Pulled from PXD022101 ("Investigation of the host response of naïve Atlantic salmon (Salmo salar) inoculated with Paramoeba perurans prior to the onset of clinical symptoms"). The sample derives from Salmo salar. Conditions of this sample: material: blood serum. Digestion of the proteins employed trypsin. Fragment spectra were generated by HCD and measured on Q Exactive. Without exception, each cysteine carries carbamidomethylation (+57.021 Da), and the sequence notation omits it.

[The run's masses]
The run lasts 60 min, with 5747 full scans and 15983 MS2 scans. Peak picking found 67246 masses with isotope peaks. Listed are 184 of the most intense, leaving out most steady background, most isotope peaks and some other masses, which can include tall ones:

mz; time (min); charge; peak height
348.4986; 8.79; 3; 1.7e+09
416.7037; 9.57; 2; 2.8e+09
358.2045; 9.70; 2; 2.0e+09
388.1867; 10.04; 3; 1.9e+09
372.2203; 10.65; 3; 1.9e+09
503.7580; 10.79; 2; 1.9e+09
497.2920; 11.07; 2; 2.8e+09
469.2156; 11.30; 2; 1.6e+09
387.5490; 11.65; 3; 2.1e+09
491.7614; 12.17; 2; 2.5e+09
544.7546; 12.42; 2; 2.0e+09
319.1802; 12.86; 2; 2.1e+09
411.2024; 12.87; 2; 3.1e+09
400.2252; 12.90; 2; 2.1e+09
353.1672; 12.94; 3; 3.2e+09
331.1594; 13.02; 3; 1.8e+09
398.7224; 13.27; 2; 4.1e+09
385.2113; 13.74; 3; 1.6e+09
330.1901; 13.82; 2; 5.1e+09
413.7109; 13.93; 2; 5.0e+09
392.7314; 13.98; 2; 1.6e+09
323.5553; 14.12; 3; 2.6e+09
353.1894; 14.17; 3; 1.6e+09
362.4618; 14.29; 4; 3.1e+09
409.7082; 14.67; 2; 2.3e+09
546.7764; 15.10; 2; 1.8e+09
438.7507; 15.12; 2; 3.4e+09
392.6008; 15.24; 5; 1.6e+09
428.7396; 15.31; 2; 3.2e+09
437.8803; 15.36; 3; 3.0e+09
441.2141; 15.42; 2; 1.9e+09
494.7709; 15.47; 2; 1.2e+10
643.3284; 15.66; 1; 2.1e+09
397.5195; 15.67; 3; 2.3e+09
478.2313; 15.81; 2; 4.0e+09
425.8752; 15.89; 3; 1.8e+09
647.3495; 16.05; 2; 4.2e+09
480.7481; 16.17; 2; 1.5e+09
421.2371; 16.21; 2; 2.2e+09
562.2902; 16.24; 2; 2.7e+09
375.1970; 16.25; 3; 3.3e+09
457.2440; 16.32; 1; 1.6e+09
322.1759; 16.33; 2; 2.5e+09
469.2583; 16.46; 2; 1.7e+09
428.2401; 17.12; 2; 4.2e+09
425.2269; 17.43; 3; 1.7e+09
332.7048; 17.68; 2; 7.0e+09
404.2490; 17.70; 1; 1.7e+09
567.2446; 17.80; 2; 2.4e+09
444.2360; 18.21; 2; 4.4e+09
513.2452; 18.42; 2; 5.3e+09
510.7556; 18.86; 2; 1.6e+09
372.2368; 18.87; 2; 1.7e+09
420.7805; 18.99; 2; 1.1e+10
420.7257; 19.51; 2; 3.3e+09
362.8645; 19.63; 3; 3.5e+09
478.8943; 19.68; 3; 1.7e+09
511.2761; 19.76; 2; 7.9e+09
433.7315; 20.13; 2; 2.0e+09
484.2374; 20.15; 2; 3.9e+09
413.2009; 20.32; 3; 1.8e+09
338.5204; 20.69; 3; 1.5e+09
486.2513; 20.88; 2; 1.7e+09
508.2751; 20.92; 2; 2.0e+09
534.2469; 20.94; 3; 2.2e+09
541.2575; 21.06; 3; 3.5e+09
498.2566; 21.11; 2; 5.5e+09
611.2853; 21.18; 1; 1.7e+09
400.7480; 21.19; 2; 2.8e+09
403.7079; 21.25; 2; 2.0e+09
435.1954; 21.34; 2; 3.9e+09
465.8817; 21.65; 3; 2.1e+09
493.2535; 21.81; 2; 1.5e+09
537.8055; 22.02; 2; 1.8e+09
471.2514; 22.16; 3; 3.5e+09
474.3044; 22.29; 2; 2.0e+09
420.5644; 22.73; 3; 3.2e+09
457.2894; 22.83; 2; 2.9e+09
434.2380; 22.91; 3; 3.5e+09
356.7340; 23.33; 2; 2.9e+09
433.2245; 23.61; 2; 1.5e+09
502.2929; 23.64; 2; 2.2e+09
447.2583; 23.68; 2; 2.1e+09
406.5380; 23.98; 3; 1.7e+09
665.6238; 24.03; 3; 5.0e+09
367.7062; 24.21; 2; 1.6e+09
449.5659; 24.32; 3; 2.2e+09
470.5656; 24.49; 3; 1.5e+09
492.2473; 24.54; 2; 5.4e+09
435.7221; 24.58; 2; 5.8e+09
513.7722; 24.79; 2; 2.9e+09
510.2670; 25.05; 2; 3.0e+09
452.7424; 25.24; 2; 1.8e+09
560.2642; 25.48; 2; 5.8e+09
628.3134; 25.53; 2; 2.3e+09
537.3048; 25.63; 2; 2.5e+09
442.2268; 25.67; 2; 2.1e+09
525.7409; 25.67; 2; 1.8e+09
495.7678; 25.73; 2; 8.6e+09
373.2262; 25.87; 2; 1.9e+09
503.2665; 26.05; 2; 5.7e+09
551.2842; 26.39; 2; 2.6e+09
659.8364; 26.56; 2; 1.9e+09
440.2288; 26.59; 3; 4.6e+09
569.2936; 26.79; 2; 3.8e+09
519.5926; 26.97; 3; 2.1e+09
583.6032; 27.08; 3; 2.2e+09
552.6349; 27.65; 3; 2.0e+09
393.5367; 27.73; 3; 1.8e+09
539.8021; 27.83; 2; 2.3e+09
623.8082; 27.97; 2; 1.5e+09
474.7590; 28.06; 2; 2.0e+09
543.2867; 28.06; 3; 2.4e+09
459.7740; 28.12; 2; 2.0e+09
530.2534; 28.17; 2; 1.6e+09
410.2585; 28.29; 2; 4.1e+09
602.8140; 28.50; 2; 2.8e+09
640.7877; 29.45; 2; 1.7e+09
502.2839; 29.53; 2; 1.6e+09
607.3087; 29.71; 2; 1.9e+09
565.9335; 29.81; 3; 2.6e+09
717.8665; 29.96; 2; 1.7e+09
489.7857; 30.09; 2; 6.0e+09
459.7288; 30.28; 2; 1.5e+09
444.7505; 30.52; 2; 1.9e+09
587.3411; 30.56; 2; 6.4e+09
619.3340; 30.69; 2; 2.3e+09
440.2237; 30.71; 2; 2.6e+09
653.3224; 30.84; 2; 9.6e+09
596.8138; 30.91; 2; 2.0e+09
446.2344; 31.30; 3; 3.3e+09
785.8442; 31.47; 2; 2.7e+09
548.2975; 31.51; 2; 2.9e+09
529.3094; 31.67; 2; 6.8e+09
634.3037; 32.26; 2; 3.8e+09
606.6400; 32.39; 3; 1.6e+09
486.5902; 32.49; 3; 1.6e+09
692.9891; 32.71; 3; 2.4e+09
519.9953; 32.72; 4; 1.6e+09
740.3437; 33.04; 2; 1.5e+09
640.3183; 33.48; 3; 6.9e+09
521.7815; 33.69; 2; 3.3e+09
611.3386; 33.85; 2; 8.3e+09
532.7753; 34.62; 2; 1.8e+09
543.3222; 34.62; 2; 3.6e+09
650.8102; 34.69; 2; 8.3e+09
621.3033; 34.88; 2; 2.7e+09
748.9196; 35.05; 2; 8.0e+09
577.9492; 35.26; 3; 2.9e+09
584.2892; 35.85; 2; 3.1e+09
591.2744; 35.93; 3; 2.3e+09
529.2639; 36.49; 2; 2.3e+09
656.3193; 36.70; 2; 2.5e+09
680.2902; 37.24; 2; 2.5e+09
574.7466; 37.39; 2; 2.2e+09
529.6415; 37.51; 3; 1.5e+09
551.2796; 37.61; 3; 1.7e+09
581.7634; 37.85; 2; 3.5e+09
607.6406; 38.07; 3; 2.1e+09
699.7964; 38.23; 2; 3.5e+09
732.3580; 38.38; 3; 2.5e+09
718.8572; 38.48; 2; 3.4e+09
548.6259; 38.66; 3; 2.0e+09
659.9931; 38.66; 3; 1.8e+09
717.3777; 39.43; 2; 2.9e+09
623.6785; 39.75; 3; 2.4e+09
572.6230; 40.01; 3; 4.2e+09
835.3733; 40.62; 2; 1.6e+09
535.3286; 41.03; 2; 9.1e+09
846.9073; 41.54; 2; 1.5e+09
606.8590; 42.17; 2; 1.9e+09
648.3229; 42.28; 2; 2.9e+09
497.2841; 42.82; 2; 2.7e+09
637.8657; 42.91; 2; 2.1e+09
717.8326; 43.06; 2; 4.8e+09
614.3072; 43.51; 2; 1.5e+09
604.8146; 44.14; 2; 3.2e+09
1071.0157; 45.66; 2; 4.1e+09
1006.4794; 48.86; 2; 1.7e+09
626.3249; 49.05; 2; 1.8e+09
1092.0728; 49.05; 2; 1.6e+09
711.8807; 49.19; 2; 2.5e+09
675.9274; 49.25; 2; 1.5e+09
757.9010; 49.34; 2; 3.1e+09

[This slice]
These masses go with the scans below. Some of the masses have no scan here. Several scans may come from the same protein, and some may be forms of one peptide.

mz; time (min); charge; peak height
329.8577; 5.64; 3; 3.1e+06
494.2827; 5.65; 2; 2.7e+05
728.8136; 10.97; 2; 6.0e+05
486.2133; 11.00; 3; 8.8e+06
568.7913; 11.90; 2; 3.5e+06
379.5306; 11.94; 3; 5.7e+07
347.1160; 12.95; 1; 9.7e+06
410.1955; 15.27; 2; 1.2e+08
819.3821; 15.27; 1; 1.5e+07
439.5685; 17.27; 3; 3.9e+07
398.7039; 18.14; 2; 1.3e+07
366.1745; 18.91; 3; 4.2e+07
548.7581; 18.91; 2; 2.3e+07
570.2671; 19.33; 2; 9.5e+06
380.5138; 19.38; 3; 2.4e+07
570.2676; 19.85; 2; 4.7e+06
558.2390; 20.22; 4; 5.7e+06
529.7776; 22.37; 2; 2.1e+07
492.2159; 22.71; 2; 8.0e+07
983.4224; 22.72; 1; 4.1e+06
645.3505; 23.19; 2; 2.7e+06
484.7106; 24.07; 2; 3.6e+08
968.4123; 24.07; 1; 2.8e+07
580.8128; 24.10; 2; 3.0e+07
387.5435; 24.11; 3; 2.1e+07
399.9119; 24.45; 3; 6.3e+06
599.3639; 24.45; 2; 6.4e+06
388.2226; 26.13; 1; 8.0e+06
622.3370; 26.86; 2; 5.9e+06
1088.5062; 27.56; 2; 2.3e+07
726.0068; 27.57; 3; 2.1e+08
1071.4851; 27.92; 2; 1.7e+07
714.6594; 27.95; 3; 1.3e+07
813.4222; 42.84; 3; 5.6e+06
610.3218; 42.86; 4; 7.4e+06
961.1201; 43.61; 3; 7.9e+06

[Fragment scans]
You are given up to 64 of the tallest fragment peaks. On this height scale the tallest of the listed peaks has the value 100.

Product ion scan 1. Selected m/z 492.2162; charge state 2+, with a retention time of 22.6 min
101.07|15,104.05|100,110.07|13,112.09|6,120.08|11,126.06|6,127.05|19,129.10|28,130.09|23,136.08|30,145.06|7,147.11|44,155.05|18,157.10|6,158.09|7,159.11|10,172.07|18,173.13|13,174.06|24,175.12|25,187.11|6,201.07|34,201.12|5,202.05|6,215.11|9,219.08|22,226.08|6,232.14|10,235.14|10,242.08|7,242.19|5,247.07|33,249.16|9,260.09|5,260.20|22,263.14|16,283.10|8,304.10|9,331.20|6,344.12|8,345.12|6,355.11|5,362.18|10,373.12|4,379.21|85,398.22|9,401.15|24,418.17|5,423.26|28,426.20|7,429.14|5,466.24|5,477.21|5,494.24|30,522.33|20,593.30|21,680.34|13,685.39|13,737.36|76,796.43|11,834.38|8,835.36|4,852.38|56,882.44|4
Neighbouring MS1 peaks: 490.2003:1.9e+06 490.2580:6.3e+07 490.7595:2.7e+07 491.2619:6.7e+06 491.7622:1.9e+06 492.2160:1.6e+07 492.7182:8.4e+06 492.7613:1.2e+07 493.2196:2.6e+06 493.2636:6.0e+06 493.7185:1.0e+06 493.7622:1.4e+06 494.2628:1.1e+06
Assigned peaks: 104.05 = M immonium; 112.09 = R-NH3 immonium; 120.08 = F immonium; 127.05 = int. GS-H2O; 145.06 = int. GS; 158.09 = y1-NH3; 159.11 = int. SV-CO; 175.12 = y1; 187.11 = int. SV; 215.11 = y2-NH3; 219.08 = a2; 232.14 = y2; 242.08 = int. DGS-H2O; 247.07 = b2; 260.09 = int. DGS; 304.10 = b3; 362.18 = y3-NH3; 373.12 = b4-H2O; 379.21 = y3; 477.21 = y4-NH3; 494.24 = y4; 593.30 = y5; 680.34 = y6; 737.36 = y7; 834.38 = y8-H2O; 835.36 = y8-NH3; 852.38 = y8
Assignment: MDGSVDFGR 99%
Protein: a variant or close relative of Fibrinogen beta chain (LOC106578170, A0A1S3NAJ7)

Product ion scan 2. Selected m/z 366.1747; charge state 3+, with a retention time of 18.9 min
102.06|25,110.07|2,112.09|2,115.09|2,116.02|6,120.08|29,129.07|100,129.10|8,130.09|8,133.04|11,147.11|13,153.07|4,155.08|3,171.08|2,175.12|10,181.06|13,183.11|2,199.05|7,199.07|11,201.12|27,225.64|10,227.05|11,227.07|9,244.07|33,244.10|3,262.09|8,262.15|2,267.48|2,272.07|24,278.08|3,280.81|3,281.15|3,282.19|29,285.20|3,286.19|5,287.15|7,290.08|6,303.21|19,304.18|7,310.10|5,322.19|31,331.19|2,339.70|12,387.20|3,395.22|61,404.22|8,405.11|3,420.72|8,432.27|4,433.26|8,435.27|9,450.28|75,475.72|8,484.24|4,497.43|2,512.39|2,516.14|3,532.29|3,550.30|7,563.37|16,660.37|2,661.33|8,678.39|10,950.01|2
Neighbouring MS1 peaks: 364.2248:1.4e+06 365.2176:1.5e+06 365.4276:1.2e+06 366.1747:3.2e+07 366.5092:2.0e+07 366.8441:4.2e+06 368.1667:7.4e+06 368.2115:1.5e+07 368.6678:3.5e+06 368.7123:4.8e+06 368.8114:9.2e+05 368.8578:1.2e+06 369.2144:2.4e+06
Assigned peaks: 102.06 = a1; 112.09 = R-NH3 immonium; 120.08 = F immonium; 129.10 = y1-H2O; 130.09 = y1-NH3; 133.04 = C(cam) immonium; 147.11 = y1; 225.64 = y3(2+); 262.09 = a2; 272.07 = b2-H2O; 282.19 = y4(2+); 285.20 = y2-H2O; 286.19 = y2-NH3; 290.08 = b2; 303.21 = y2; 304.18 = int. FR; 331.19 = y5-NH3(2+); 339.70 = y5(2+); 395.22 = y6-H2O(2+); 404.22 = y6(2+); 405.11 = int. CED; 432.27 = y3-H2O; 433.26 = y3-NH3; 450.28 = y3; 475.72 = y7-NH3(2+); 484.24 = y7(2+); 516.14 = b4-H2O; 532.29 = int. DIFR; 563.37 = y4; 678.39 = y5
Assignment: ECEDIFRK 99%
Protein: Fibrinogen beta chain (LOC106578170, A0A1S3NAJ7)

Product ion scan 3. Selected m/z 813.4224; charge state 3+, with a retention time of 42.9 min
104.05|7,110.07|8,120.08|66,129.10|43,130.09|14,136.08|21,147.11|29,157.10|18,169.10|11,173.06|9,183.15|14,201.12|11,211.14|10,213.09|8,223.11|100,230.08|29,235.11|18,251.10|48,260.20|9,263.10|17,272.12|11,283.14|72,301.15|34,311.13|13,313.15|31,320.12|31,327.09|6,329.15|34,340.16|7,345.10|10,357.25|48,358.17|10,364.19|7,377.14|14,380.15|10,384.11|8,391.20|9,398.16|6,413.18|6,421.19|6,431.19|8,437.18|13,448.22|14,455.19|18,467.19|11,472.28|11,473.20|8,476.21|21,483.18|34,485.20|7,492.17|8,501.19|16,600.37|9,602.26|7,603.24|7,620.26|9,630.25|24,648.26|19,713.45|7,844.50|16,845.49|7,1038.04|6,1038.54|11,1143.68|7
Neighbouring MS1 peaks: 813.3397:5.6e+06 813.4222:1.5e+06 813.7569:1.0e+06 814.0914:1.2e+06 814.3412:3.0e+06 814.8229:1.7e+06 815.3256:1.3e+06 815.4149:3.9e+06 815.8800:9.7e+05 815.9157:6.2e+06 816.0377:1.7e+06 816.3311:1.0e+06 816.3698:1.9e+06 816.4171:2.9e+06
Assigned peaks: 104.05 = M immonium; 110.07 = H immonium; 129.10 = y1-H2O; 130.09 = y1-NH3; 136.08 = Y immonium; 147.11 = y1; 223.11 = a2; 251.10 = b2; 260.20 = y2; 357.25 = y3; 364.19 = b3; 472.28 = y4; 600.37 = y5; 713.45 = y6; 844.50 = y7; 1038.04 = y18(2+); 1038.54 = y18(2+)+i; 1143.68 = y10
Assignment: SYISTTYHNDISLVMLKDPIK 99%
Protein: coagulation factor Xa (f10, A0A1S3MXE9)

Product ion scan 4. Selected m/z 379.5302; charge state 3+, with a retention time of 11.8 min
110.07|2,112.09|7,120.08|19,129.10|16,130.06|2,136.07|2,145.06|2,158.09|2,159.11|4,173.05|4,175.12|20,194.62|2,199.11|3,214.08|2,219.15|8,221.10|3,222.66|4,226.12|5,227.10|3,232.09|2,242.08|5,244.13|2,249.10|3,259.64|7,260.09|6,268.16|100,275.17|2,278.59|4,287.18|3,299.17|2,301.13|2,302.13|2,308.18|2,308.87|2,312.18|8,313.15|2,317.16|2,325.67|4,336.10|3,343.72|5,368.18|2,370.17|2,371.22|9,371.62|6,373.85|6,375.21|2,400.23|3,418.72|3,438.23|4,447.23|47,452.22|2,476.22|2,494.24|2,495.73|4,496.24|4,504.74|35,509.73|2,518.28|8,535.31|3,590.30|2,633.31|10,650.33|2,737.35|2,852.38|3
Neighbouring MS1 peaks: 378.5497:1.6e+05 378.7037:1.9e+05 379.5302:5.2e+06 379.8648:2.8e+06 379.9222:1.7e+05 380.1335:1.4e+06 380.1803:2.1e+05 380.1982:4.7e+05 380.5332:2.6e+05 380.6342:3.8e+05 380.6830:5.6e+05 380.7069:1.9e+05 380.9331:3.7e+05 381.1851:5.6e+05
Assigned peaks: 112.09 = R-NH3 immonium; 120.08 = F immonium; 145.06 = int. GS; 158.09 = y1-NH3; 173.05 = int. DG; 175.12 = y1; 194.62 = y3(2+); 226.12 = b2-H2O; 227.10 = b2-NH3; 242.08 = int. DGS-H2O; 244.13 = b2; 259.64 = y4-NH3(2+); 260.09 = int. DGS; 268.16 = y4(2+); 302.13 = int. SVD; 317.16 = y5-NH3(2+); 325.67 = y5(2+); 370.17 = b4-H2O; 371.22 = y3-NH3; 373.85 = precursor-NH3(3+); 375.21 = y6(2+); 418.72 = y7(2+); 438.23 = y8-H2O(2+); 447.23 = y8(2+); 476.22 = int. DFGR; 495.73 = y9-H2O(2+); 496.24 = y9-NH3(2+); 504.74 = y9(2+); 518.28 = y4-NH3; 535.31 = y4; 633.31 = y5-NH3; 650.33 = y5
Assignment: KDGSVDFGRR 99%
Protein: Fibrinogen beta chain (LOC106578170, A0A1S3NAJ7)

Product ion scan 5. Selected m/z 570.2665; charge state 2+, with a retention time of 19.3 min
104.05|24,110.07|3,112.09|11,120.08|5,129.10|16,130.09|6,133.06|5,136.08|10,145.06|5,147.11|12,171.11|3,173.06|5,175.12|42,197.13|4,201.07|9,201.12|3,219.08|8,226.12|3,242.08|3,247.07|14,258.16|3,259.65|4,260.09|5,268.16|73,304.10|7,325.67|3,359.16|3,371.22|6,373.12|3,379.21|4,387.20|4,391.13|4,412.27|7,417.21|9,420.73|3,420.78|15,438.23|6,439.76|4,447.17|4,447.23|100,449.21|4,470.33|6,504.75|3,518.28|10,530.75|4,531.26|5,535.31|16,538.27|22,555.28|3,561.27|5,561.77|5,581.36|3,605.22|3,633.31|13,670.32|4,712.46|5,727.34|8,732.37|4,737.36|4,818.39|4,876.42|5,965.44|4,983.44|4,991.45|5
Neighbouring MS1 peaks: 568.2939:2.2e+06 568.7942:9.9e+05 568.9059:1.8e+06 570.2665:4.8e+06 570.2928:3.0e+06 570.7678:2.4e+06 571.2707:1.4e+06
Relative to scan 1, the neutral mass is about 156.10 Da heavier. Recurring here: scan 1's b2, b3 and y1. Moved by the same mass: scan 1's y3 to 535.31 (y4 here).
Assigned peaks: 104.05 = M immonium; 112.09 = R-NH3 immonium; 120.08 = F immonium; 145.06 = int. GS; 173.06 = int. DG; 175.12 = y1; 219.08 = a2; 242.08 = int. DGS-H2O; 247.07 = b2; 260.09 = int. DGS; 304.10 = b3; 325.67 = y5(2+); 359.16 = int. DGSV; 371.22 = y3-NH3; 373.12 = b4-H2O; 391.13 = b4; 438.23 = y8-H2O(2+); 447.23 = y8(2+); 504.75 = y9(2+); 518.28 = y4-NH3; 535.31 = y4; 561.27 = precursor-H2O(2+); 561.77 = precursor-H2O(2+)+i; 605.22 = b6; 633.31 = y5-NH3; 732.37 = y6-NH3
Assignment: MDGSVDFGRR 99%
Protein: a variant or close relative of Fibrinogen beta chain (LOC106578170, A0A1S3NAJ7)

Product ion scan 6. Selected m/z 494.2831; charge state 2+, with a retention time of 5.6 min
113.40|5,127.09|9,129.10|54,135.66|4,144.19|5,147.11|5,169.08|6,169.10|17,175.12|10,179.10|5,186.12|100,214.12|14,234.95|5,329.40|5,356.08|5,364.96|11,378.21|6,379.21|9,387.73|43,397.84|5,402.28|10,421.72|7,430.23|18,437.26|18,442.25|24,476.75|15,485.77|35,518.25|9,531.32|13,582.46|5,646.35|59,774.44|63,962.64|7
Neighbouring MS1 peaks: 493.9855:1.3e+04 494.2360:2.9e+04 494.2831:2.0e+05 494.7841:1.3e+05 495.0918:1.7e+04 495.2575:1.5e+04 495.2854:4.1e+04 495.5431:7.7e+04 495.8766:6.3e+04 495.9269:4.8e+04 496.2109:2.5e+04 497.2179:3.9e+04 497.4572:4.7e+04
Assigned peaks: 129.10 = y1-H2O; 147.11 = y1; 186.12 = a2; 214.12 = b2; 379.21 = y6-NH3(2+); 387.73 = y6(2+); 402.28 = y3; 437.26 = y7(2+); 485.77 = precursor-NH3(2+); 531.32 = y4; 646.35 = y5; 774.44 = y6
Assignment: NVKDEVRK 99%
Protein: Fibrinogen beta chain (LOC106578170, A0A1S3NAJ7)

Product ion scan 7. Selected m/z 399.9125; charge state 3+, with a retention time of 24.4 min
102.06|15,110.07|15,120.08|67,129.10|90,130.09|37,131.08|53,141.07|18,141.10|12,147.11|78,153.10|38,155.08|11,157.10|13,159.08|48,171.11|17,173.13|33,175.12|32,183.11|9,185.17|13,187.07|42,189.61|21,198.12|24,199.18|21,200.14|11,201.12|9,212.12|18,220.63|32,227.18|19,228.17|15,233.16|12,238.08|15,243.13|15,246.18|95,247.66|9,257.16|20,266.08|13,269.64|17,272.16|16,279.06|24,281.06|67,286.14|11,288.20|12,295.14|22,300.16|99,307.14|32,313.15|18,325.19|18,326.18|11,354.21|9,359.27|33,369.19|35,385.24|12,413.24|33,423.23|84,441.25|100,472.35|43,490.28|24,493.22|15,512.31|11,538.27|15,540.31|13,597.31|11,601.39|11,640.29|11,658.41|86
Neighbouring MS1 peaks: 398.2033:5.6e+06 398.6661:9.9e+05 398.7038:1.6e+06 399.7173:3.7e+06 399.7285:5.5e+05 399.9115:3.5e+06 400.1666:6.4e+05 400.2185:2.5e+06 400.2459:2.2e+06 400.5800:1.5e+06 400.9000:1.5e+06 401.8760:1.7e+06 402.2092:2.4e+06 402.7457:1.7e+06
Assigned peaks: 102.06 = E immonium; 120.08 = b3-H2O(2+); 129.10 = y1-H2O; 130.09 = y1-NH3; 147.11 = y1; 183.11 = b2-NH3; 200.14 = b2; 212.12 = b5-H2O(2+); 228.17 = y2-H2O; 246.18 = y2; 257.16 = b3; 286.14 = int. VGE; 300.16 = int. GEL; 313.15 = int. AGPS; 354.21 = b4; 359.27 = y3; 413.24 = int. GELI; 423.23 = b5-H2O; 441.25 = b5; 472.35 = y4; 540.31 = b6; 601.39 = y5; 658.41 = y6
Assignment: KAGPSVGELIVK 99%
Protein: Histone H1-like (LOC123725480, A0ABM3CL54)

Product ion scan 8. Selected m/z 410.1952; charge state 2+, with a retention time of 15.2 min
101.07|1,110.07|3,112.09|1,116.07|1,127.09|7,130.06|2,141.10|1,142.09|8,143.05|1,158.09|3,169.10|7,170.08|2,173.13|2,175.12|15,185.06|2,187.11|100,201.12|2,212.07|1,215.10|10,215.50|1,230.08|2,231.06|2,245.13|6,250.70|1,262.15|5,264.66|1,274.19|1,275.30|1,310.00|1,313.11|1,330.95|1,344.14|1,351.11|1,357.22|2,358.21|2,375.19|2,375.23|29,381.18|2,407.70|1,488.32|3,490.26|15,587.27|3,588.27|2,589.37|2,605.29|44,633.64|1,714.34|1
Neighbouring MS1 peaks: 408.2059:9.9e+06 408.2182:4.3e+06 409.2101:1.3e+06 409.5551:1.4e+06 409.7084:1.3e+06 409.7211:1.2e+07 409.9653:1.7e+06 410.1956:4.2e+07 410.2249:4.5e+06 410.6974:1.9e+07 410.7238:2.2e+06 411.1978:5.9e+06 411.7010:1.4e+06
Assigned peaks: 112.09 = R-NH3 immonium; 158.09 = y1-NH3; 173.13 = int. LS-CO; 175.12 = y1; 187.11 = a2; 201.12 = int. LS; 215.10 = b2; 231.06 = int. DD; 245.13 = y2-NH3; 262.15 = y2; 344.14 = int. DDL; 357.22 = y3-H2O; 358.21 = y3-NH3; 375.23 = y3; 490.26 = y4; 587.27 = y5-H2O; 588.27 = y5-NH3; 605.29 = y5
Assignment: DVDDLSR 99%
Protein: Fibrinogen beta chain (LOC106578170, A0A1S3NAJ7)

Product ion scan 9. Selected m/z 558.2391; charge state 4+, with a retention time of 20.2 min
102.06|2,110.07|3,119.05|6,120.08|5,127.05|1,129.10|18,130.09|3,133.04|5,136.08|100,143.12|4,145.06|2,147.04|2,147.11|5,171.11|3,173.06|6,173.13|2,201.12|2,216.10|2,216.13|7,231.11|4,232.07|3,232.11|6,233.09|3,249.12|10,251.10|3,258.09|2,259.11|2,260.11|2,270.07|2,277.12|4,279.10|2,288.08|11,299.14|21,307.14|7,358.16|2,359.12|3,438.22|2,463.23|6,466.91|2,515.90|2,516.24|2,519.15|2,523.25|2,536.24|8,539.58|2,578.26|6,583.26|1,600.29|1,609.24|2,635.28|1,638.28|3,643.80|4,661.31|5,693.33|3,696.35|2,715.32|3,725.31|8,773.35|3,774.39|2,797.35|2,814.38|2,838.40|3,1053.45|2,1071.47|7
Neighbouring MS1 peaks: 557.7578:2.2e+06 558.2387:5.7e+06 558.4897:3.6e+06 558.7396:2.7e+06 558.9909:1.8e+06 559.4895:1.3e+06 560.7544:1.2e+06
Assigned peaks: 110.07 = H immonium; 129.10 = y1-H2O; 130.09 = y1-NH3; 133.04 = C(cam) immonium; 136.08 = Y immonium; 145.06 = int. DG-CO; 147.11 = y1; 173.06 = int. DG; 216.13 = int. SK; 232.07 = int. AC; 232.11 = int. CV-CO; 251.10 = int. YD-CO; 258.09 = int. PC; 260.11 = int. CV; 279.10 = int. YD; 288.08 = int. DGD; 299.14 = a2; 307.14 = y2; 358.16 = y6(2+); 359.12 = int. DGDA; 463.23 = y4; 515.90 = y13(3+); 516.24 = y13(3+)+i; 536.24 = y9(2+); 539.58 = y14(3+); 578.26 = y5; 600.29 = y10(2+); 609.24 = int. PCVHN[Deamidated]; 635.28 = y17(3+); 643.80 = y11(2+); 693.33 = y12(2+); 715.32 = y6; 773.35 = y13(2+); 797.35 = y7-NH3; 814.38 = y7; 1071.47 = y9
Assignment: YYDGDACVSKPCVHN[Deamidated]GVCK 99%
Protein: coagulation factor Xa (f10, A0A1S3MXE9)

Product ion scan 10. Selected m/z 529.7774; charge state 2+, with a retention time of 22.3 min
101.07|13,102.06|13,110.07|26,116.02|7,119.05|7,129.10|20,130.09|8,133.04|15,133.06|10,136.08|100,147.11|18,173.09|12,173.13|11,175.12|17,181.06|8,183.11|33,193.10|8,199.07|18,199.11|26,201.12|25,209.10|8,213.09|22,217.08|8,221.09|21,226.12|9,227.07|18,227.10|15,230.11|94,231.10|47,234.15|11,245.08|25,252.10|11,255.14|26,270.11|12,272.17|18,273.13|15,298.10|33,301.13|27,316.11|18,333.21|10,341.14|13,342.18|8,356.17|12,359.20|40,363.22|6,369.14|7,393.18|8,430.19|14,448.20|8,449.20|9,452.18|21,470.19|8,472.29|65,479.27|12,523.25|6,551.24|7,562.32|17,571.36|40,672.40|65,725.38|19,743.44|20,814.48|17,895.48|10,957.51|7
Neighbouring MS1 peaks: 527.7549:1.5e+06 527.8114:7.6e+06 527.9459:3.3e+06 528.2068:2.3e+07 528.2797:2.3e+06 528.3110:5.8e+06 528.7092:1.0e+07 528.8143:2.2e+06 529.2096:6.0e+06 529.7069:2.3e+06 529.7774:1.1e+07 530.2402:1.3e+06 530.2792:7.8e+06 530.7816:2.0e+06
Assigned peaks: 101.07 = Q immonium; 129.10 = y1-H2O; 130.09 = y1-NH3; 136.08 = Y immonium; 147.11 = y1; 193.10 = a2; 221.09 = b2; 234.15 = y2; 333.21 = y3; 562.32 = y5; 725.38 = y6; 895.48 = y8
Assignment: YGIYTQVSK 99%
Protein: coagulation factor Xa (f10, A0A1S3MXE9)

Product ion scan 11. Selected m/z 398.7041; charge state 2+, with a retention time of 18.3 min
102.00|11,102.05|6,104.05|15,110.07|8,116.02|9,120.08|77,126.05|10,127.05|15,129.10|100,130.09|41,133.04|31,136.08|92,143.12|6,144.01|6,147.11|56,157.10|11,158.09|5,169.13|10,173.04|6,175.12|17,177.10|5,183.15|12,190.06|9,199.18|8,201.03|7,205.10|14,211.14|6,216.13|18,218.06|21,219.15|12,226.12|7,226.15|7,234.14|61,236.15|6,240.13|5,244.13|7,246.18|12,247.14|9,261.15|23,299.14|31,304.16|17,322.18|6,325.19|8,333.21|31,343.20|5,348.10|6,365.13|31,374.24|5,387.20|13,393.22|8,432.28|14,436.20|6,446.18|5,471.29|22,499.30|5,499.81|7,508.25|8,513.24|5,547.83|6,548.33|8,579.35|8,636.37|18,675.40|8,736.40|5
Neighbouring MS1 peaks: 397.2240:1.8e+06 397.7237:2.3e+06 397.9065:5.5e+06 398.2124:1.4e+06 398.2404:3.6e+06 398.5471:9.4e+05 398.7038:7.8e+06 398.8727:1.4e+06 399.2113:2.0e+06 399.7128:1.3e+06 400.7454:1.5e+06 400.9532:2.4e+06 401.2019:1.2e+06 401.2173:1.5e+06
Assigned peaks: 120.08 = F immonium; 129.10 = y1-H2O; 130.09 = y1-NH3; 133.04 = a1; 147.11 = y1; 190.06 = a2; 216.13 = y2-H2O; 218.06 = b2; 234.14 = y2; 304.16 = int. GFV; 333.21 = y3; 365.13 = b3; 432.28 = y4; 446.18 = b4-H2O; 579.35 = y5; 636.37 = y6
Assignment: CGFVVSK 99%
Protein: coagulation factor Xa (f10, A0A1S3MXE9)

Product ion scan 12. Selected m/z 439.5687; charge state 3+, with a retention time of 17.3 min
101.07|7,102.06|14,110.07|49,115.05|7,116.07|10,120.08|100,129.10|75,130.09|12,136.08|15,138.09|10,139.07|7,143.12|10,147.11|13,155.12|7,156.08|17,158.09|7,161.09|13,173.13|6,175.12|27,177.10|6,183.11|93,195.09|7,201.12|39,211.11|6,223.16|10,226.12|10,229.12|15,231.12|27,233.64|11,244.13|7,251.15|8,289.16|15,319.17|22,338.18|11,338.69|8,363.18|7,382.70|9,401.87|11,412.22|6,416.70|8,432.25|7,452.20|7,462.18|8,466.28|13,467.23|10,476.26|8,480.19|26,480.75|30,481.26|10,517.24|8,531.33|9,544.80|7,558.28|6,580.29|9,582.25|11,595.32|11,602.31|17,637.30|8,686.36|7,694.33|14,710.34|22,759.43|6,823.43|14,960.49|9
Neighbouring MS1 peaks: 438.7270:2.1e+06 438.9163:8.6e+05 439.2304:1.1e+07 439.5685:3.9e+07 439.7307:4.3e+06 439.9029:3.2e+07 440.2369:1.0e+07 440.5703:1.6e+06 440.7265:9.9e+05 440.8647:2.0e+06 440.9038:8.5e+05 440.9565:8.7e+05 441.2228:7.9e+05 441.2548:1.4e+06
Assigned peaks: nothing assigned
Assignment: no reliable match

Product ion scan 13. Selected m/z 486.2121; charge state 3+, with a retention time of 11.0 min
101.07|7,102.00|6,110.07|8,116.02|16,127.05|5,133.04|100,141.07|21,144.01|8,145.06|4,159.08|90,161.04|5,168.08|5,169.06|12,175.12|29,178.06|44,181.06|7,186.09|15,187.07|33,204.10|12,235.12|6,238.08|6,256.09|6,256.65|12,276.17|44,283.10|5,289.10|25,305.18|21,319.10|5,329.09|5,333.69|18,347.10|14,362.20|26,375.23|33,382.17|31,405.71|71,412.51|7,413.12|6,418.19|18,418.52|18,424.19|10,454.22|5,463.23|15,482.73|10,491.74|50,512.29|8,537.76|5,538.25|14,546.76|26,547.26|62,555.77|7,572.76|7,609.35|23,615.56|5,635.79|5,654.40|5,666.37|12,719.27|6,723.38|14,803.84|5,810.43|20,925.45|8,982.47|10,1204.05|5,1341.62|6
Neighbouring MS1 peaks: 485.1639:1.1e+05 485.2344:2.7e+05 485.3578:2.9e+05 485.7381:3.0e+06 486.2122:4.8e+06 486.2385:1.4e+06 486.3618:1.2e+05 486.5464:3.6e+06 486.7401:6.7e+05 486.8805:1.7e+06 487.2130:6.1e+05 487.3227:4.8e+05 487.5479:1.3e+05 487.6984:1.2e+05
Assigned peaks: 101.07 = Q immonium; 110.07 = H immonium; 127.05 = int. SG-H2O; 133.04 = C(cam) immonium; 145.06 = int. SG; 159.08 = a2; 169.06 = b2-H2O; 175.12 = y1; 186.09 = int. QG; 187.07 = b2; 235.12 = int. PH; 256.65 = y4(2+); 276.17 = y2; 289.10 = int. CQ; 305.18 = y5(2+); 319.10 = a3; 329.09 = b3-H2O; 333.69 = y6(2+); 347.10 = b3; 362.20 = y7(2+); 375.23 = y3; 405.71 = y8(2+); 424.19 = y12(3+); 454.22 = y9-H2O(2+); 463.23 = y9(2+); 482.73 = y10-H2O(2+); 491.74 = y10(2+); 512.29 = y4; 546.76 = y11-H2O(2+); 547.26 = y11-NH3(2+); 555.77 = y11(2+); 609.35 = y5; 666.37 = y6; 723.38 = y7; 810.43 = y8; 925.45 = y9; 982.47 = y10
Assignment: DACQGDSGGPHVTR 99%
Protein: coagulation factor Xa (f10, A0A1S3MXE9)

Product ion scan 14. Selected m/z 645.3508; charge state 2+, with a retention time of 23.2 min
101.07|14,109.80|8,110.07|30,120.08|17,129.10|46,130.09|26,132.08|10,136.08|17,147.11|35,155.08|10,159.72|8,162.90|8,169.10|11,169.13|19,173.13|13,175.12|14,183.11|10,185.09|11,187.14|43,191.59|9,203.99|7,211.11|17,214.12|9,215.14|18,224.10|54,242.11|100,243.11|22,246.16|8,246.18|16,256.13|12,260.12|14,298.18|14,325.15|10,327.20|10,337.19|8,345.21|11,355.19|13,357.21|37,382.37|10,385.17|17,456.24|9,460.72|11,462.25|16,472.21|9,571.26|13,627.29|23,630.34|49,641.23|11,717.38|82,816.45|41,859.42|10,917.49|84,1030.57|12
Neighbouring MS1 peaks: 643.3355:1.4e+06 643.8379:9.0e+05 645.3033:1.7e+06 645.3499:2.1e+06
Assigned peaks: 129.10 = y1-H2O; 130.09 = y1-NH3; 147.11 = y1; 169.10 = int. PA; 185.09 = int. SP; 187.14 = int. TI-CO; 215.14 = int. TI; 242.11 = b3-H2O; 246.18 = y2; 256.13 = int. SPA; 260.12 = b3; 355.19 = b4-H2O; 357.21 = y3-H2O; 385.17 = int. PASE; 462.25 = y4; 630.34 = y6; 717.38 = y7; 816.45 = y8; 917.49 = y9; 1030.57 = y10
Assignment: GTTITVSPASEVK 99%
Protein: Vascular cell adhesion protein 1 (vcam1b, A0A1S3MP85)

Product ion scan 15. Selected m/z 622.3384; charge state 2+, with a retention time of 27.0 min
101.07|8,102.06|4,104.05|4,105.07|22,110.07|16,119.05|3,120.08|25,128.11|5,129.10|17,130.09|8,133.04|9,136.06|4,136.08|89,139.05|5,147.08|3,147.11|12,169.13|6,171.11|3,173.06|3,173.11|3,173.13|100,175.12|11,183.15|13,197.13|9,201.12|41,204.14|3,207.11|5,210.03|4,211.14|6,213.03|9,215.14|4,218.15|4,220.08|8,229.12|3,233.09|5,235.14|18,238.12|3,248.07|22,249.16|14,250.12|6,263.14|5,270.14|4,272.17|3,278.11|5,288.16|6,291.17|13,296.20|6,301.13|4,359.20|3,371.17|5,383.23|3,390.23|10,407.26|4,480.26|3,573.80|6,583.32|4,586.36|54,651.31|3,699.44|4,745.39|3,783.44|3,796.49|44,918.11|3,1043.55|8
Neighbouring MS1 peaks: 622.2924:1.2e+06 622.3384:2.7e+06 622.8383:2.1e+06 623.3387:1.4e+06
Assigned peaks: 129.10 = y1-H2O; 130.09 = y1-NH3; 133.04 = C(cam) immonium; 147.11 = y1; 169.13 = int. PV-CO; 173.13 = a2; 183.15 = int. PI-CO; 197.13 = int. PV; 201.12 = b2; 204.14 = y2; 211.14 = int. PI; 220.08 = int. SC-CO; 248.07 = int. SC; 270.14 = b3-H2O; 288.16 = b3; 291.17 = y3; 296.20 = int. PVV; 371.17 = int. CPI; 383.23 = int. PVVS; 390.23 = y4; 407.26 = int. PIPV; 586.36 = y6; 699.44 = y7; 796.49 = y8; 1043.55 = y10
Assignment: TVSCPIPVVSGK 99%
Protein: Fibrinogen beta chain (LOC106578170, A0A1S3NAJ7)

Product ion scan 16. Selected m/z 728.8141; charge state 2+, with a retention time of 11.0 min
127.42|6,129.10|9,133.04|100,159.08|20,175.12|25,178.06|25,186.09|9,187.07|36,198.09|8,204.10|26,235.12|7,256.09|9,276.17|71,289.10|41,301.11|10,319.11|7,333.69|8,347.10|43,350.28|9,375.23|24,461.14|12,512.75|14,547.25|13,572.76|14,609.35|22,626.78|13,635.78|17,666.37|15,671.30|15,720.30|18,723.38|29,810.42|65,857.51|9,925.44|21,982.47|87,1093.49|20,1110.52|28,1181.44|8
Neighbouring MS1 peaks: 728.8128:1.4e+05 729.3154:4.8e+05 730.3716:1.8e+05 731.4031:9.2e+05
The same neutral mass as scan 13, at another charge and at about the same time. Recurring here: that scan's y2, y3, y5, y6, y7, y8, y9 and y10.
Assigned peaks: 133.04 = C(cam) immonium; 159.08 = a2; 175.12 = y1; 186.09 = int. QG; 187.07 = b2; 235.12 = int. PH; 276.17 = y2; 289.10 = int. CQ; 301.11 = int. QGD; 319.11 = a3; 347.10 = b3; 375.23 = y3; 461.14 = int. CQGD; 547.25 = y11-NH3(2+); 609.35 = y5; 626.78 = y12-H2O(2+); 635.78 = y12(2+); 666.37 = y6; 671.30 = y13(2+); 720.30 = precursor-NH3(2+); 723.38 = y7; 810.42 = y8; 925.44 = y9; 982.47 = y10; 1093.49 = y11-NH3; 1110.52 = y11
Assignment: DACQGDSGGPHVTR 99%
Protein: coagulation factor Xa (f10, A0A1S3MXE9)

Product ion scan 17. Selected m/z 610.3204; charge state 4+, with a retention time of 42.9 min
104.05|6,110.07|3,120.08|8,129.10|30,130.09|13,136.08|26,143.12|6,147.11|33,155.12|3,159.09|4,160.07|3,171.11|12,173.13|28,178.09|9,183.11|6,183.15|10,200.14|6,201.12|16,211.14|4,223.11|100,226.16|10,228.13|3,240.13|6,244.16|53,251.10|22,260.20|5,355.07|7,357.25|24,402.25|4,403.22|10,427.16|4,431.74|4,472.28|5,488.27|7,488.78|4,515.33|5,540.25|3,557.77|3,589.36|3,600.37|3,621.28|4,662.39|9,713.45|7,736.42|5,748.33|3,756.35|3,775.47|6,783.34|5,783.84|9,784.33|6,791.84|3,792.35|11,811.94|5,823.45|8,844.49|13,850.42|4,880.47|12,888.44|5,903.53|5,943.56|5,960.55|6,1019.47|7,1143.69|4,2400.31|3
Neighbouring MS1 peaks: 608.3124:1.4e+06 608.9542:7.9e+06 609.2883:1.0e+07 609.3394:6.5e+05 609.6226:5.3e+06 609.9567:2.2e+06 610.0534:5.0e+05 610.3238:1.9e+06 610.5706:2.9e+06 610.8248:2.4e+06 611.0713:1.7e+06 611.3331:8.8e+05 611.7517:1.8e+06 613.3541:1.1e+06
Same neutral mass as scan 3, in a different charge state and at about the same time. Shared peaks include scan 3's y1, y2, y3, y4, y5, y6, y7 and y10.
Assigned peaks: 104.05 = M immonium; 110.07 = H immonium; 129.10 = y1-H2O; 130.09 = y1-NH3; 136.08 = Y immonium; 147.11 = y1; 173.13 = int. IS-CO; 183.11 = int. IS-H2O; 183.15 = int. PI-CO; 201.12 = int. IS; 211.14 = int. PI; 223.11 = a2; 228.13 = y4-NH3(2+); 251.10 = b2; 260.20 = y2; 357.25 = y3; 472.28 = y4; 600.37 = y5; 713.45 = y6; 811.94 = y14(2+); 844.49 = y7; 943.56 = y8; 1143.69 = y10
Assignment: SYISTTYHNDISLVMLKDPIK 99%
Protein: coagulation factor Xa (f10, A0A1S3MXE9)

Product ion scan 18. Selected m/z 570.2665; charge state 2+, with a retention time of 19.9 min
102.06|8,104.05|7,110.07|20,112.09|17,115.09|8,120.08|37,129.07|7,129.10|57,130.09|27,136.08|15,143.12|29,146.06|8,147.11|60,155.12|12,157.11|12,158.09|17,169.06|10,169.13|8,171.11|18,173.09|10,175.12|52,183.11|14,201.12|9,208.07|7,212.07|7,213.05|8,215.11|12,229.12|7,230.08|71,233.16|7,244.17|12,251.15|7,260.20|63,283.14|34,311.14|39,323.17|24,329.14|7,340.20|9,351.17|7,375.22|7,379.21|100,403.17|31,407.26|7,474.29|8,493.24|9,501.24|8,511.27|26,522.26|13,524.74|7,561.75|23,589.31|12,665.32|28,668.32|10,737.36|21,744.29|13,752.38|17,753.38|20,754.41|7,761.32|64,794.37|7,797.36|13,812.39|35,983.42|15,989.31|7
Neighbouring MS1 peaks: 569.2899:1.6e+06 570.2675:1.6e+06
Relative to scan 1, the neutral mass is about 156.10 Da heavier. Shared peaks include scan 1's y1, y3 and y7. Moved by the same mass: scan 1's b2 to 403.17 (b3 here).
Assigned peaks: 104.05 = M immonium; 112.09 = R-NH3 immonium; 120.08 = F immonium; 157.11 = y1-H2O; 158.09 = y1-NH3; 175.12 = y1; 215.11 = y2-NH3; 379.21 = y3; 403.17 = b3; 561.75 = precursor-NH3(2+); 737.36 = y7; 744.29 = b7-NH3; 761.32 = b7; 983.42 = y9
Assignment: RMDGSVDFGR 60%
Protein: a variant or close relative of Fibrinogen beta chain (LOC106578170, A0A1S3NAJ7), if the peptide is right

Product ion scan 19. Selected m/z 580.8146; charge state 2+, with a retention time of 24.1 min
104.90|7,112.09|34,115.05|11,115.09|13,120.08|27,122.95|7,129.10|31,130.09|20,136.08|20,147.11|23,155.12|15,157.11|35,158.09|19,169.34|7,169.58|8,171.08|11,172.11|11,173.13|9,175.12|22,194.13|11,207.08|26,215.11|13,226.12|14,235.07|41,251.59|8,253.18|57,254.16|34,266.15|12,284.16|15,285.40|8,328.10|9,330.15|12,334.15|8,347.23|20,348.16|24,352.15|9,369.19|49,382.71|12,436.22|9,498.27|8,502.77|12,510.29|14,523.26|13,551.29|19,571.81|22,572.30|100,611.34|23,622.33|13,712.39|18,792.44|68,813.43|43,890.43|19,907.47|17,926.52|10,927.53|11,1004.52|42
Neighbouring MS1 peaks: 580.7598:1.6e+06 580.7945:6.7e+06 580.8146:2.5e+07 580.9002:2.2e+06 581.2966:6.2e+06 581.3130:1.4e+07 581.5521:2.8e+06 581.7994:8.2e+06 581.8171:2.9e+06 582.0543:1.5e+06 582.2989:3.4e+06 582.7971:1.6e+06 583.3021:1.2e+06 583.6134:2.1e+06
Assigned peaks: 112.09 = R-NH3 immonium; 120.08 = F immonium; 157.11 = y1-H2O; 158.09 = y1-NH3; 175.12 = y1; 215.11 = y2-NH3; 254.16 = b2; 369.19 = b3; 382.71 = b8-H2O(2+); 502.77 = y10(2+); 523.26 = y5; 571.81 = precursor-H2O(2+); 572.30 = precursor-NH3(2+); 622.33 = y6; 792.44 = y8; 890.43 = y9-NH3; 907.47 = y9; 1004.52 = y10
Assignment: RPDGLVSGFGR 99%
Protein: coagulation factor Xa (f10, A0A1S3MXE9)
Further peaks fit a co-eluting peptide: M[Oxidation]SITTTYSLK (2+), giving 147.11 = y1; 235.07 = b2; 347.23 = y3; 348.16 = b3; 510.29 = y4; 611.34 = y5; 712.39 = y6; 813.43 = y7; 926.52 = y8

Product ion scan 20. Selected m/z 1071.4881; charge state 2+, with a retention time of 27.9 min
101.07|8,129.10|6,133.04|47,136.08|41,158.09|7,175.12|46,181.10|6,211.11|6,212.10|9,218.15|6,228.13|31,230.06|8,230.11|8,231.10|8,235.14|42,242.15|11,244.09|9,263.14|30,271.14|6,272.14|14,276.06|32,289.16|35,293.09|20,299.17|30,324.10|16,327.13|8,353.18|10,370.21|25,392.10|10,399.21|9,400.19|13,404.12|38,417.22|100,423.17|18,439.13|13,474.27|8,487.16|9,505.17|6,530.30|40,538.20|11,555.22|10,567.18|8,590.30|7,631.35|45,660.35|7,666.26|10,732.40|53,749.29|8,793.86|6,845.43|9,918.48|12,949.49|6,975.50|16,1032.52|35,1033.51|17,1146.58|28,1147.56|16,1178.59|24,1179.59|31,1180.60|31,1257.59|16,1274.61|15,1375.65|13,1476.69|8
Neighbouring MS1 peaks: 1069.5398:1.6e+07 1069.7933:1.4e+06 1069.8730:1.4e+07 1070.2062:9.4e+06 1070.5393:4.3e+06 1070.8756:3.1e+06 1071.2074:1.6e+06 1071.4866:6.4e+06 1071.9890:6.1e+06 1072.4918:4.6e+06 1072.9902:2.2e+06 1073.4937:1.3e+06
Assigned peaks: 101.07 = Q immonium; 133.04 = C(cam) immonium; 136.08 = Y immonium; 158.09 = y1-NH3; 175.12 = y1; 212.10 = int. QT-H2O; 230.11 = int. QT; 235.14 = a2; 242.15 = int. IQ; 244.09 = int. DQ; 263.14 = b2; 272.14 = y2-NH3; 276.06 = int. CD; 289.16 = y2; 324.10 = int. YC; 399.21 = y3-H2O; 400.19 = y3-NH3; 404.12 = int. CDQ; 417.22 = y3; 423.17 = b3; 439.13 = int. YCD; 505.17 = int. CDQT; 530.30 = y4; 538.20 = b4; 567.18 = int. YCDQ; 631.35 = y5; 666.26 = b5; 732.40 = y6; 749.29 = b6-H2O; 918.48 = y7; 975.50 = y8; 1032.52 = y9; 1146.58 = y10; 1257.59 = y11-NH3; 1274.61 = y11; 1375.65 = y12
Assignment: VYCDQTTQNGGWTTIQNR 99%
Protein: a variant or close relative of Fibrinogen beta chain (LOC106578170, A0A1S3NAJ7)

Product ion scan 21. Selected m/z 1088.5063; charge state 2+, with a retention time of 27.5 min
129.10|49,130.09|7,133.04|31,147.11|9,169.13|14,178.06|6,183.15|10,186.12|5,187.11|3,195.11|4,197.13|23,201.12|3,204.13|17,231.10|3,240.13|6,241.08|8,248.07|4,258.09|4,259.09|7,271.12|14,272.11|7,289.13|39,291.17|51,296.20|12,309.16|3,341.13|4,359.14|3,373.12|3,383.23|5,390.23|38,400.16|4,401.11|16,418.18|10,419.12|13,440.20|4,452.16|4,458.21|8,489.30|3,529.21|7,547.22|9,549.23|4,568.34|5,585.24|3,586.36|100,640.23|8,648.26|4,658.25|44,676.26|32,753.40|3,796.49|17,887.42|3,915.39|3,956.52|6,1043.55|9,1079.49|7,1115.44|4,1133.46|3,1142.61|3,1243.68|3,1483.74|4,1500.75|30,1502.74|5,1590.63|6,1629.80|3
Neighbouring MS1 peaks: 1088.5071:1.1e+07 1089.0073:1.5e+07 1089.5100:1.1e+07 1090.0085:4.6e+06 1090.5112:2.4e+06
Compared with scan 15, the neutral mass is about 932.34 Da heavier. Shared peaks include scan 15's y1, y2, y3, y4, y6, y8 and y10. Shifted by that mass: scan 15's b2 to 1133.46 (b9 here).
Assigned peaks: 129.10 = y1-H2O; 130.09 = y1-NH3; 133.04 = C(cam) immonium; 147.11 = y1; 169.13 = int. PV-CO; 186.12 = y2-H2O; 187.11 = y2-NH3; 197.13 = int. PV; 201.12 = int. TV; 204.13 = y2; 231.10 = a2; 241.08 = b2-H2O; 248.07 = int. SC; 258.09 = int. PC; 259.09 = b2; 289.13 = int. CK; 291.17 = y3; 296.20 = int. PVV; 341.13 = int. PCT-H2O; 359.14 = int. PCT; 383.23 = int. PVVS; 390.23 = y4; 401.11 = b3-H2O; 419.12 = b3; 458.21 = int. PCTV; 489.30 = y5; 529.21 = b4-H2O; 547.22 = b4; 568.34 = y6-H2O; 586.36 = y6; 648.26 = a5; 658.25 = b5-H2O; 676.26 = b5; 796.49 = y8; 956.52 = y9; 1043.55 = y10; 1079.49 = precursor-H2O(2+); 1115.44 = b9-H2O; 1133.46 = b9; 1142.61 = y11; 1243.68 = y12; 1483.74 = y14-NH3; 1500.75 = y14; 1629.80 = y15
Assignment: EECKEPCTVSCPIPVVSGK 99%
Protein: Fibrinogen beta chain (LOC106578170, A0A1S3NAJ7)

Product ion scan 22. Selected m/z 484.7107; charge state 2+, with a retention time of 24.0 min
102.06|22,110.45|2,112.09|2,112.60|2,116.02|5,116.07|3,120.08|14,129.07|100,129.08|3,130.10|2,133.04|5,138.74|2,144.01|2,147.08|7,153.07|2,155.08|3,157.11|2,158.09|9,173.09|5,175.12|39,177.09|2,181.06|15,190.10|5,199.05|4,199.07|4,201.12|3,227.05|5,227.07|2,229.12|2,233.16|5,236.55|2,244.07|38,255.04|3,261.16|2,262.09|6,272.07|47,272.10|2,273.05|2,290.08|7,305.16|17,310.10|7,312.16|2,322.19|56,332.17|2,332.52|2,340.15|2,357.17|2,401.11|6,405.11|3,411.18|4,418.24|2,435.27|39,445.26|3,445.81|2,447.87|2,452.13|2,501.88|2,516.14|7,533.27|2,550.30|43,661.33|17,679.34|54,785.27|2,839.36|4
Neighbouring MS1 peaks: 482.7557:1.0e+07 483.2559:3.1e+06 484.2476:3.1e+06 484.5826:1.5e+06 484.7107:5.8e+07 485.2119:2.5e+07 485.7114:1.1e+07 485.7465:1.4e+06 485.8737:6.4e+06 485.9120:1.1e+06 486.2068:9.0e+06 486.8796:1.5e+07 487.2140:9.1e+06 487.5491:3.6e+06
Compared with scan 2, the neutral mass is about 128.10 Da lighter. The peaks in common include that scan's b2. Moved by the same mass: that scan's y2 to 175.12 (y1 here), y3 to 322.19 (y2 here), y4 to 435.27 (y3 here), y5 to 550.30 (y4 here).
Assigned peaks: 102.06 = a1; 112.09 = R-NH3 immonium; 120.08 = F immonium; 133.04 = C(cam) immonium; 157.11 = y1-H2O; 158.09 = y1-NH3; 175.12 = y1; 201.12 = int. DI-CO; 229.12 = int. DI; 233.16 = int. IF-CO; 261.16 = int. IF; 262.09 = a2; 272.07 = b2-H2O; 290.08 = b2; 305.16 = y2-NH3; 322.19 = y2; 401.11 = b3-H2O; 405.11 = int. CED; 411.18 = y6-H2O(2+); 418.24 = y3-NH3; 435.27 = y3; 516.14 = b4-H2O; 533.27 = y4-NH3; 550.30 = y4; 661.33 = y5-H2O; 679.34 = y5
Assignment: ECEDIFR 99%
Protein: Fibrinogen beta chain (LOC106578170, A0A1S3NAJ7)

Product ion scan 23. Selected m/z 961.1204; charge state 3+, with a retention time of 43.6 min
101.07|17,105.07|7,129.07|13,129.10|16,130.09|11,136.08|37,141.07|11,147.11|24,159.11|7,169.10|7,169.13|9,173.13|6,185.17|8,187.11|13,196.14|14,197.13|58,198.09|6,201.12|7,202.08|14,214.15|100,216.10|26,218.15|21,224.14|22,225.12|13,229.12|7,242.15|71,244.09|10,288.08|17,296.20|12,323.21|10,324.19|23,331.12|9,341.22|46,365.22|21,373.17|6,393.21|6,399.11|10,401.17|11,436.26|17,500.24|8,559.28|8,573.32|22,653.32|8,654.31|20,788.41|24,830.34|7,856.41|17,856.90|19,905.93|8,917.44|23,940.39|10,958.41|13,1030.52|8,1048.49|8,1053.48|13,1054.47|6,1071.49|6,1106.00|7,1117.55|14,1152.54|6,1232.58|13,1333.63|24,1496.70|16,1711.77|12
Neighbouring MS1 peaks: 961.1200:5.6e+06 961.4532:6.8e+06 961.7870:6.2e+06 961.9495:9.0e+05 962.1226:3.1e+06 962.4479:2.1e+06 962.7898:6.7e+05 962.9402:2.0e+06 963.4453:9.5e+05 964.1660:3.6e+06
Assigned peaks: 101.07 = a1; 129.10 = y1-H2O; 130.09 = y1-NH3; 136.08 = Y immonium; 147.11 = y1; 159.11 = int. VS-CO; 169.10 = int. VS-H2O; 187.11 = int. VS; 198.09 = int. SQ-H2O; 201.12 = y2-NH3; 202.08 = int. SN; 214.15 = a2; 216.10 = int. SQ; 218.15 = y2; 224.14 = b2-H2O; 225.12 = b2-NH3; 229.12 = int. DL; 242.15 = b2; 244.09 = int. NE; 288.08 = int. N[Deamidated]GD; 323.21 = b3-H2O; 324.19 = b3-NH3; 331.12 = int. SNE; 341.22 = b3; 365.22 = y3; 401.17 = int. N[Deamidated]GDL; 436.26 = y4; 559.28 = y10(2+); 573.32 = y5; 653.32 = b6-H2O; 654.31 = b6-NH3; 788.41 = y7; 856.41 = y15(2+); 905.93 = y16(2+); 917.44 = y8; 940.39 = b9-H2O; 958.41 = b9; 1030.52 = y9; 1048.49 = y19(2+); 1053.48 = b10-H2O; 1054.47 = b10-NH3; 1071.49 = b10; 1106.00 = y20(2+); 1117.55 = y10; 1152.54 = b11-H2O; 1232.58 = y11; 1333.63 = y12; 1496.70 = y13; 1711.77 = y15
Assignment: QLVSNEN[Deamidated]GDLVSQYTDSLESQHAFAK 98%
Protein: Fibrinogen beta chain (LOC106578170, A0A1S3NAJ7)

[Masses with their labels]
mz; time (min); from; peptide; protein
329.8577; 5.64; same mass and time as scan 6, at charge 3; NVKDEVRK; Fibrinogen beta chain (A0A1S3NAJ7)
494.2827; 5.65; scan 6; NVKDEVRK; Fibrinogen beta chain (A0A1S3NAJ7)
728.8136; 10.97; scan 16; DACQGDSGGPHVTR; f10
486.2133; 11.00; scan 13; DACQGDSGGPHVTR; f10
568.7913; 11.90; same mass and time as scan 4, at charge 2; KDGSVDFGRR; Fibrinogen beta chain (A0A1S3NAJ7)
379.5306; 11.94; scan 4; KDGSVDFGRR; Fibrinogen beta chain (A0A1S3NAJ7)
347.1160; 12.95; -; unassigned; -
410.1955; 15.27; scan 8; DVDDLSR; Fibrinogen beta chain (A0A1S3NAJ7)
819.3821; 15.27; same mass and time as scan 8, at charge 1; DVDDLSR; Fibrinogen beta chain (A0A1S3NAJ7)
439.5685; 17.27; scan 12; unassigned; -
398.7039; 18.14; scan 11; CGFVVSK; f10
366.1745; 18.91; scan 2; ECEDIFRK; Fibrinogen beta chain (A0A1S3NAJ7)
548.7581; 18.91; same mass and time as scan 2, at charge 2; ECEDIFRK; Fibrinogen beta chain (A0A1S3NAJ7)
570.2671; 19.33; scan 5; MDGSVDFGRR; a variant or close relative of Fibrinogen beta chain (A0A1S3NAJ7)
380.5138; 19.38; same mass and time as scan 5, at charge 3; MDGSVDFGRR; a variant or close relative of Fibrinogen beta chain (A0A1S3NAJ7)
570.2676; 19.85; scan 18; RMDGSVDFGR (uncertain); a variant or close relative of Fibrinogen beta chain (A0A1S3NAJ7), if the peptide is right
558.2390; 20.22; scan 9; YYDGDACVSKPCVHN[Deamidated]GVCK; f10
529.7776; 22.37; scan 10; YGIYTQVSK; f10
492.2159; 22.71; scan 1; MDGSVDFGR; a variant or close relative of Fibrinogen beta chain (A0A1S3NAJ7)
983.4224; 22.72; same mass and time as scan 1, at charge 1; MDGSVDFGR; a variant or close relative of Fibrinogen beta chain (A0A1S3NAJ7)
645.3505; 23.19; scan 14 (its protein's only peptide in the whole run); GTTITVSPASEVK; vcam1b (rests on one peptide)
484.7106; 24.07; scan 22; ECEDIFR; Fibrinogen beta chain (A0A1S3NAJ7)
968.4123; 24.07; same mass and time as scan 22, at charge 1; ECEDIFR; Fibrinogen beta chain (A0A1S3NAJ7)
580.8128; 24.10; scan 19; RPDGLVSGFGR; f10
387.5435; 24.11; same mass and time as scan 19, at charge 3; RPDGLVSGFGR; f10
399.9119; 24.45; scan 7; KAGPSVGELIVK; Histone H1-like (A0ABM3CL54)
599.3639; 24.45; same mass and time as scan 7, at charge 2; KAGPSVGELIVK; Histone H1-like (A0ABM3CL54)
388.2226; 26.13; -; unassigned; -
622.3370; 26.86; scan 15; TVSCPIPVVSGK; Fibrinogen beta chain (A0A1S3NAJ7)
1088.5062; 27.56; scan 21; EECKEPCTVSCPIPVVSGK; Fibrinogen beta chain (A0A1S3NAJ7)
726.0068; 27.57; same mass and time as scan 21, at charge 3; EECKEPCTVSCPIPVVSGK; Fibrinogen beta chain (A0A1S3NAJ7)
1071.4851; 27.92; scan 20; VYCDQTTQNGGWTTIQNR; a variant or close relative of Fibrinogen beta chain (A0A1S3NAJ7)
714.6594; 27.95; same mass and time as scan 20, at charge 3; VYCDQTTQNGGWTTIQNR; a variant or close relative of Fibrinogen beta chain (A0A1S3NAJ7)
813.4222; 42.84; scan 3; SYISTTYHNDISLVMLKDPIK; f10
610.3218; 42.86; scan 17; SYISTTYHNDISLVMLKDPIK; f10
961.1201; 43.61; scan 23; QLVSNEN[Deamidated]GDLVSQYTDSLESQHAFAK; Fibrinogen beta chain (A0A1S3NAJ7)

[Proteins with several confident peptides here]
- Scans 1, 2, 4, 5, 6, 8, 15, 20, 21, 22 and 23: 11 peptides of Fibrinogen beta chain (LOC106578170, A0A1S3NAJ7) or of its close relatives. Scan 18 may belong here too.
- Scans 3, 9, 10, 11, 13, 16, 17 and 19: 6 peptides of coagulation factor Xa (f10, A0A1S3MXE9). These scans cover residues 81-99, 169-175, 315-335, 358-368, 415-428 and 451-459 of its 493 residues.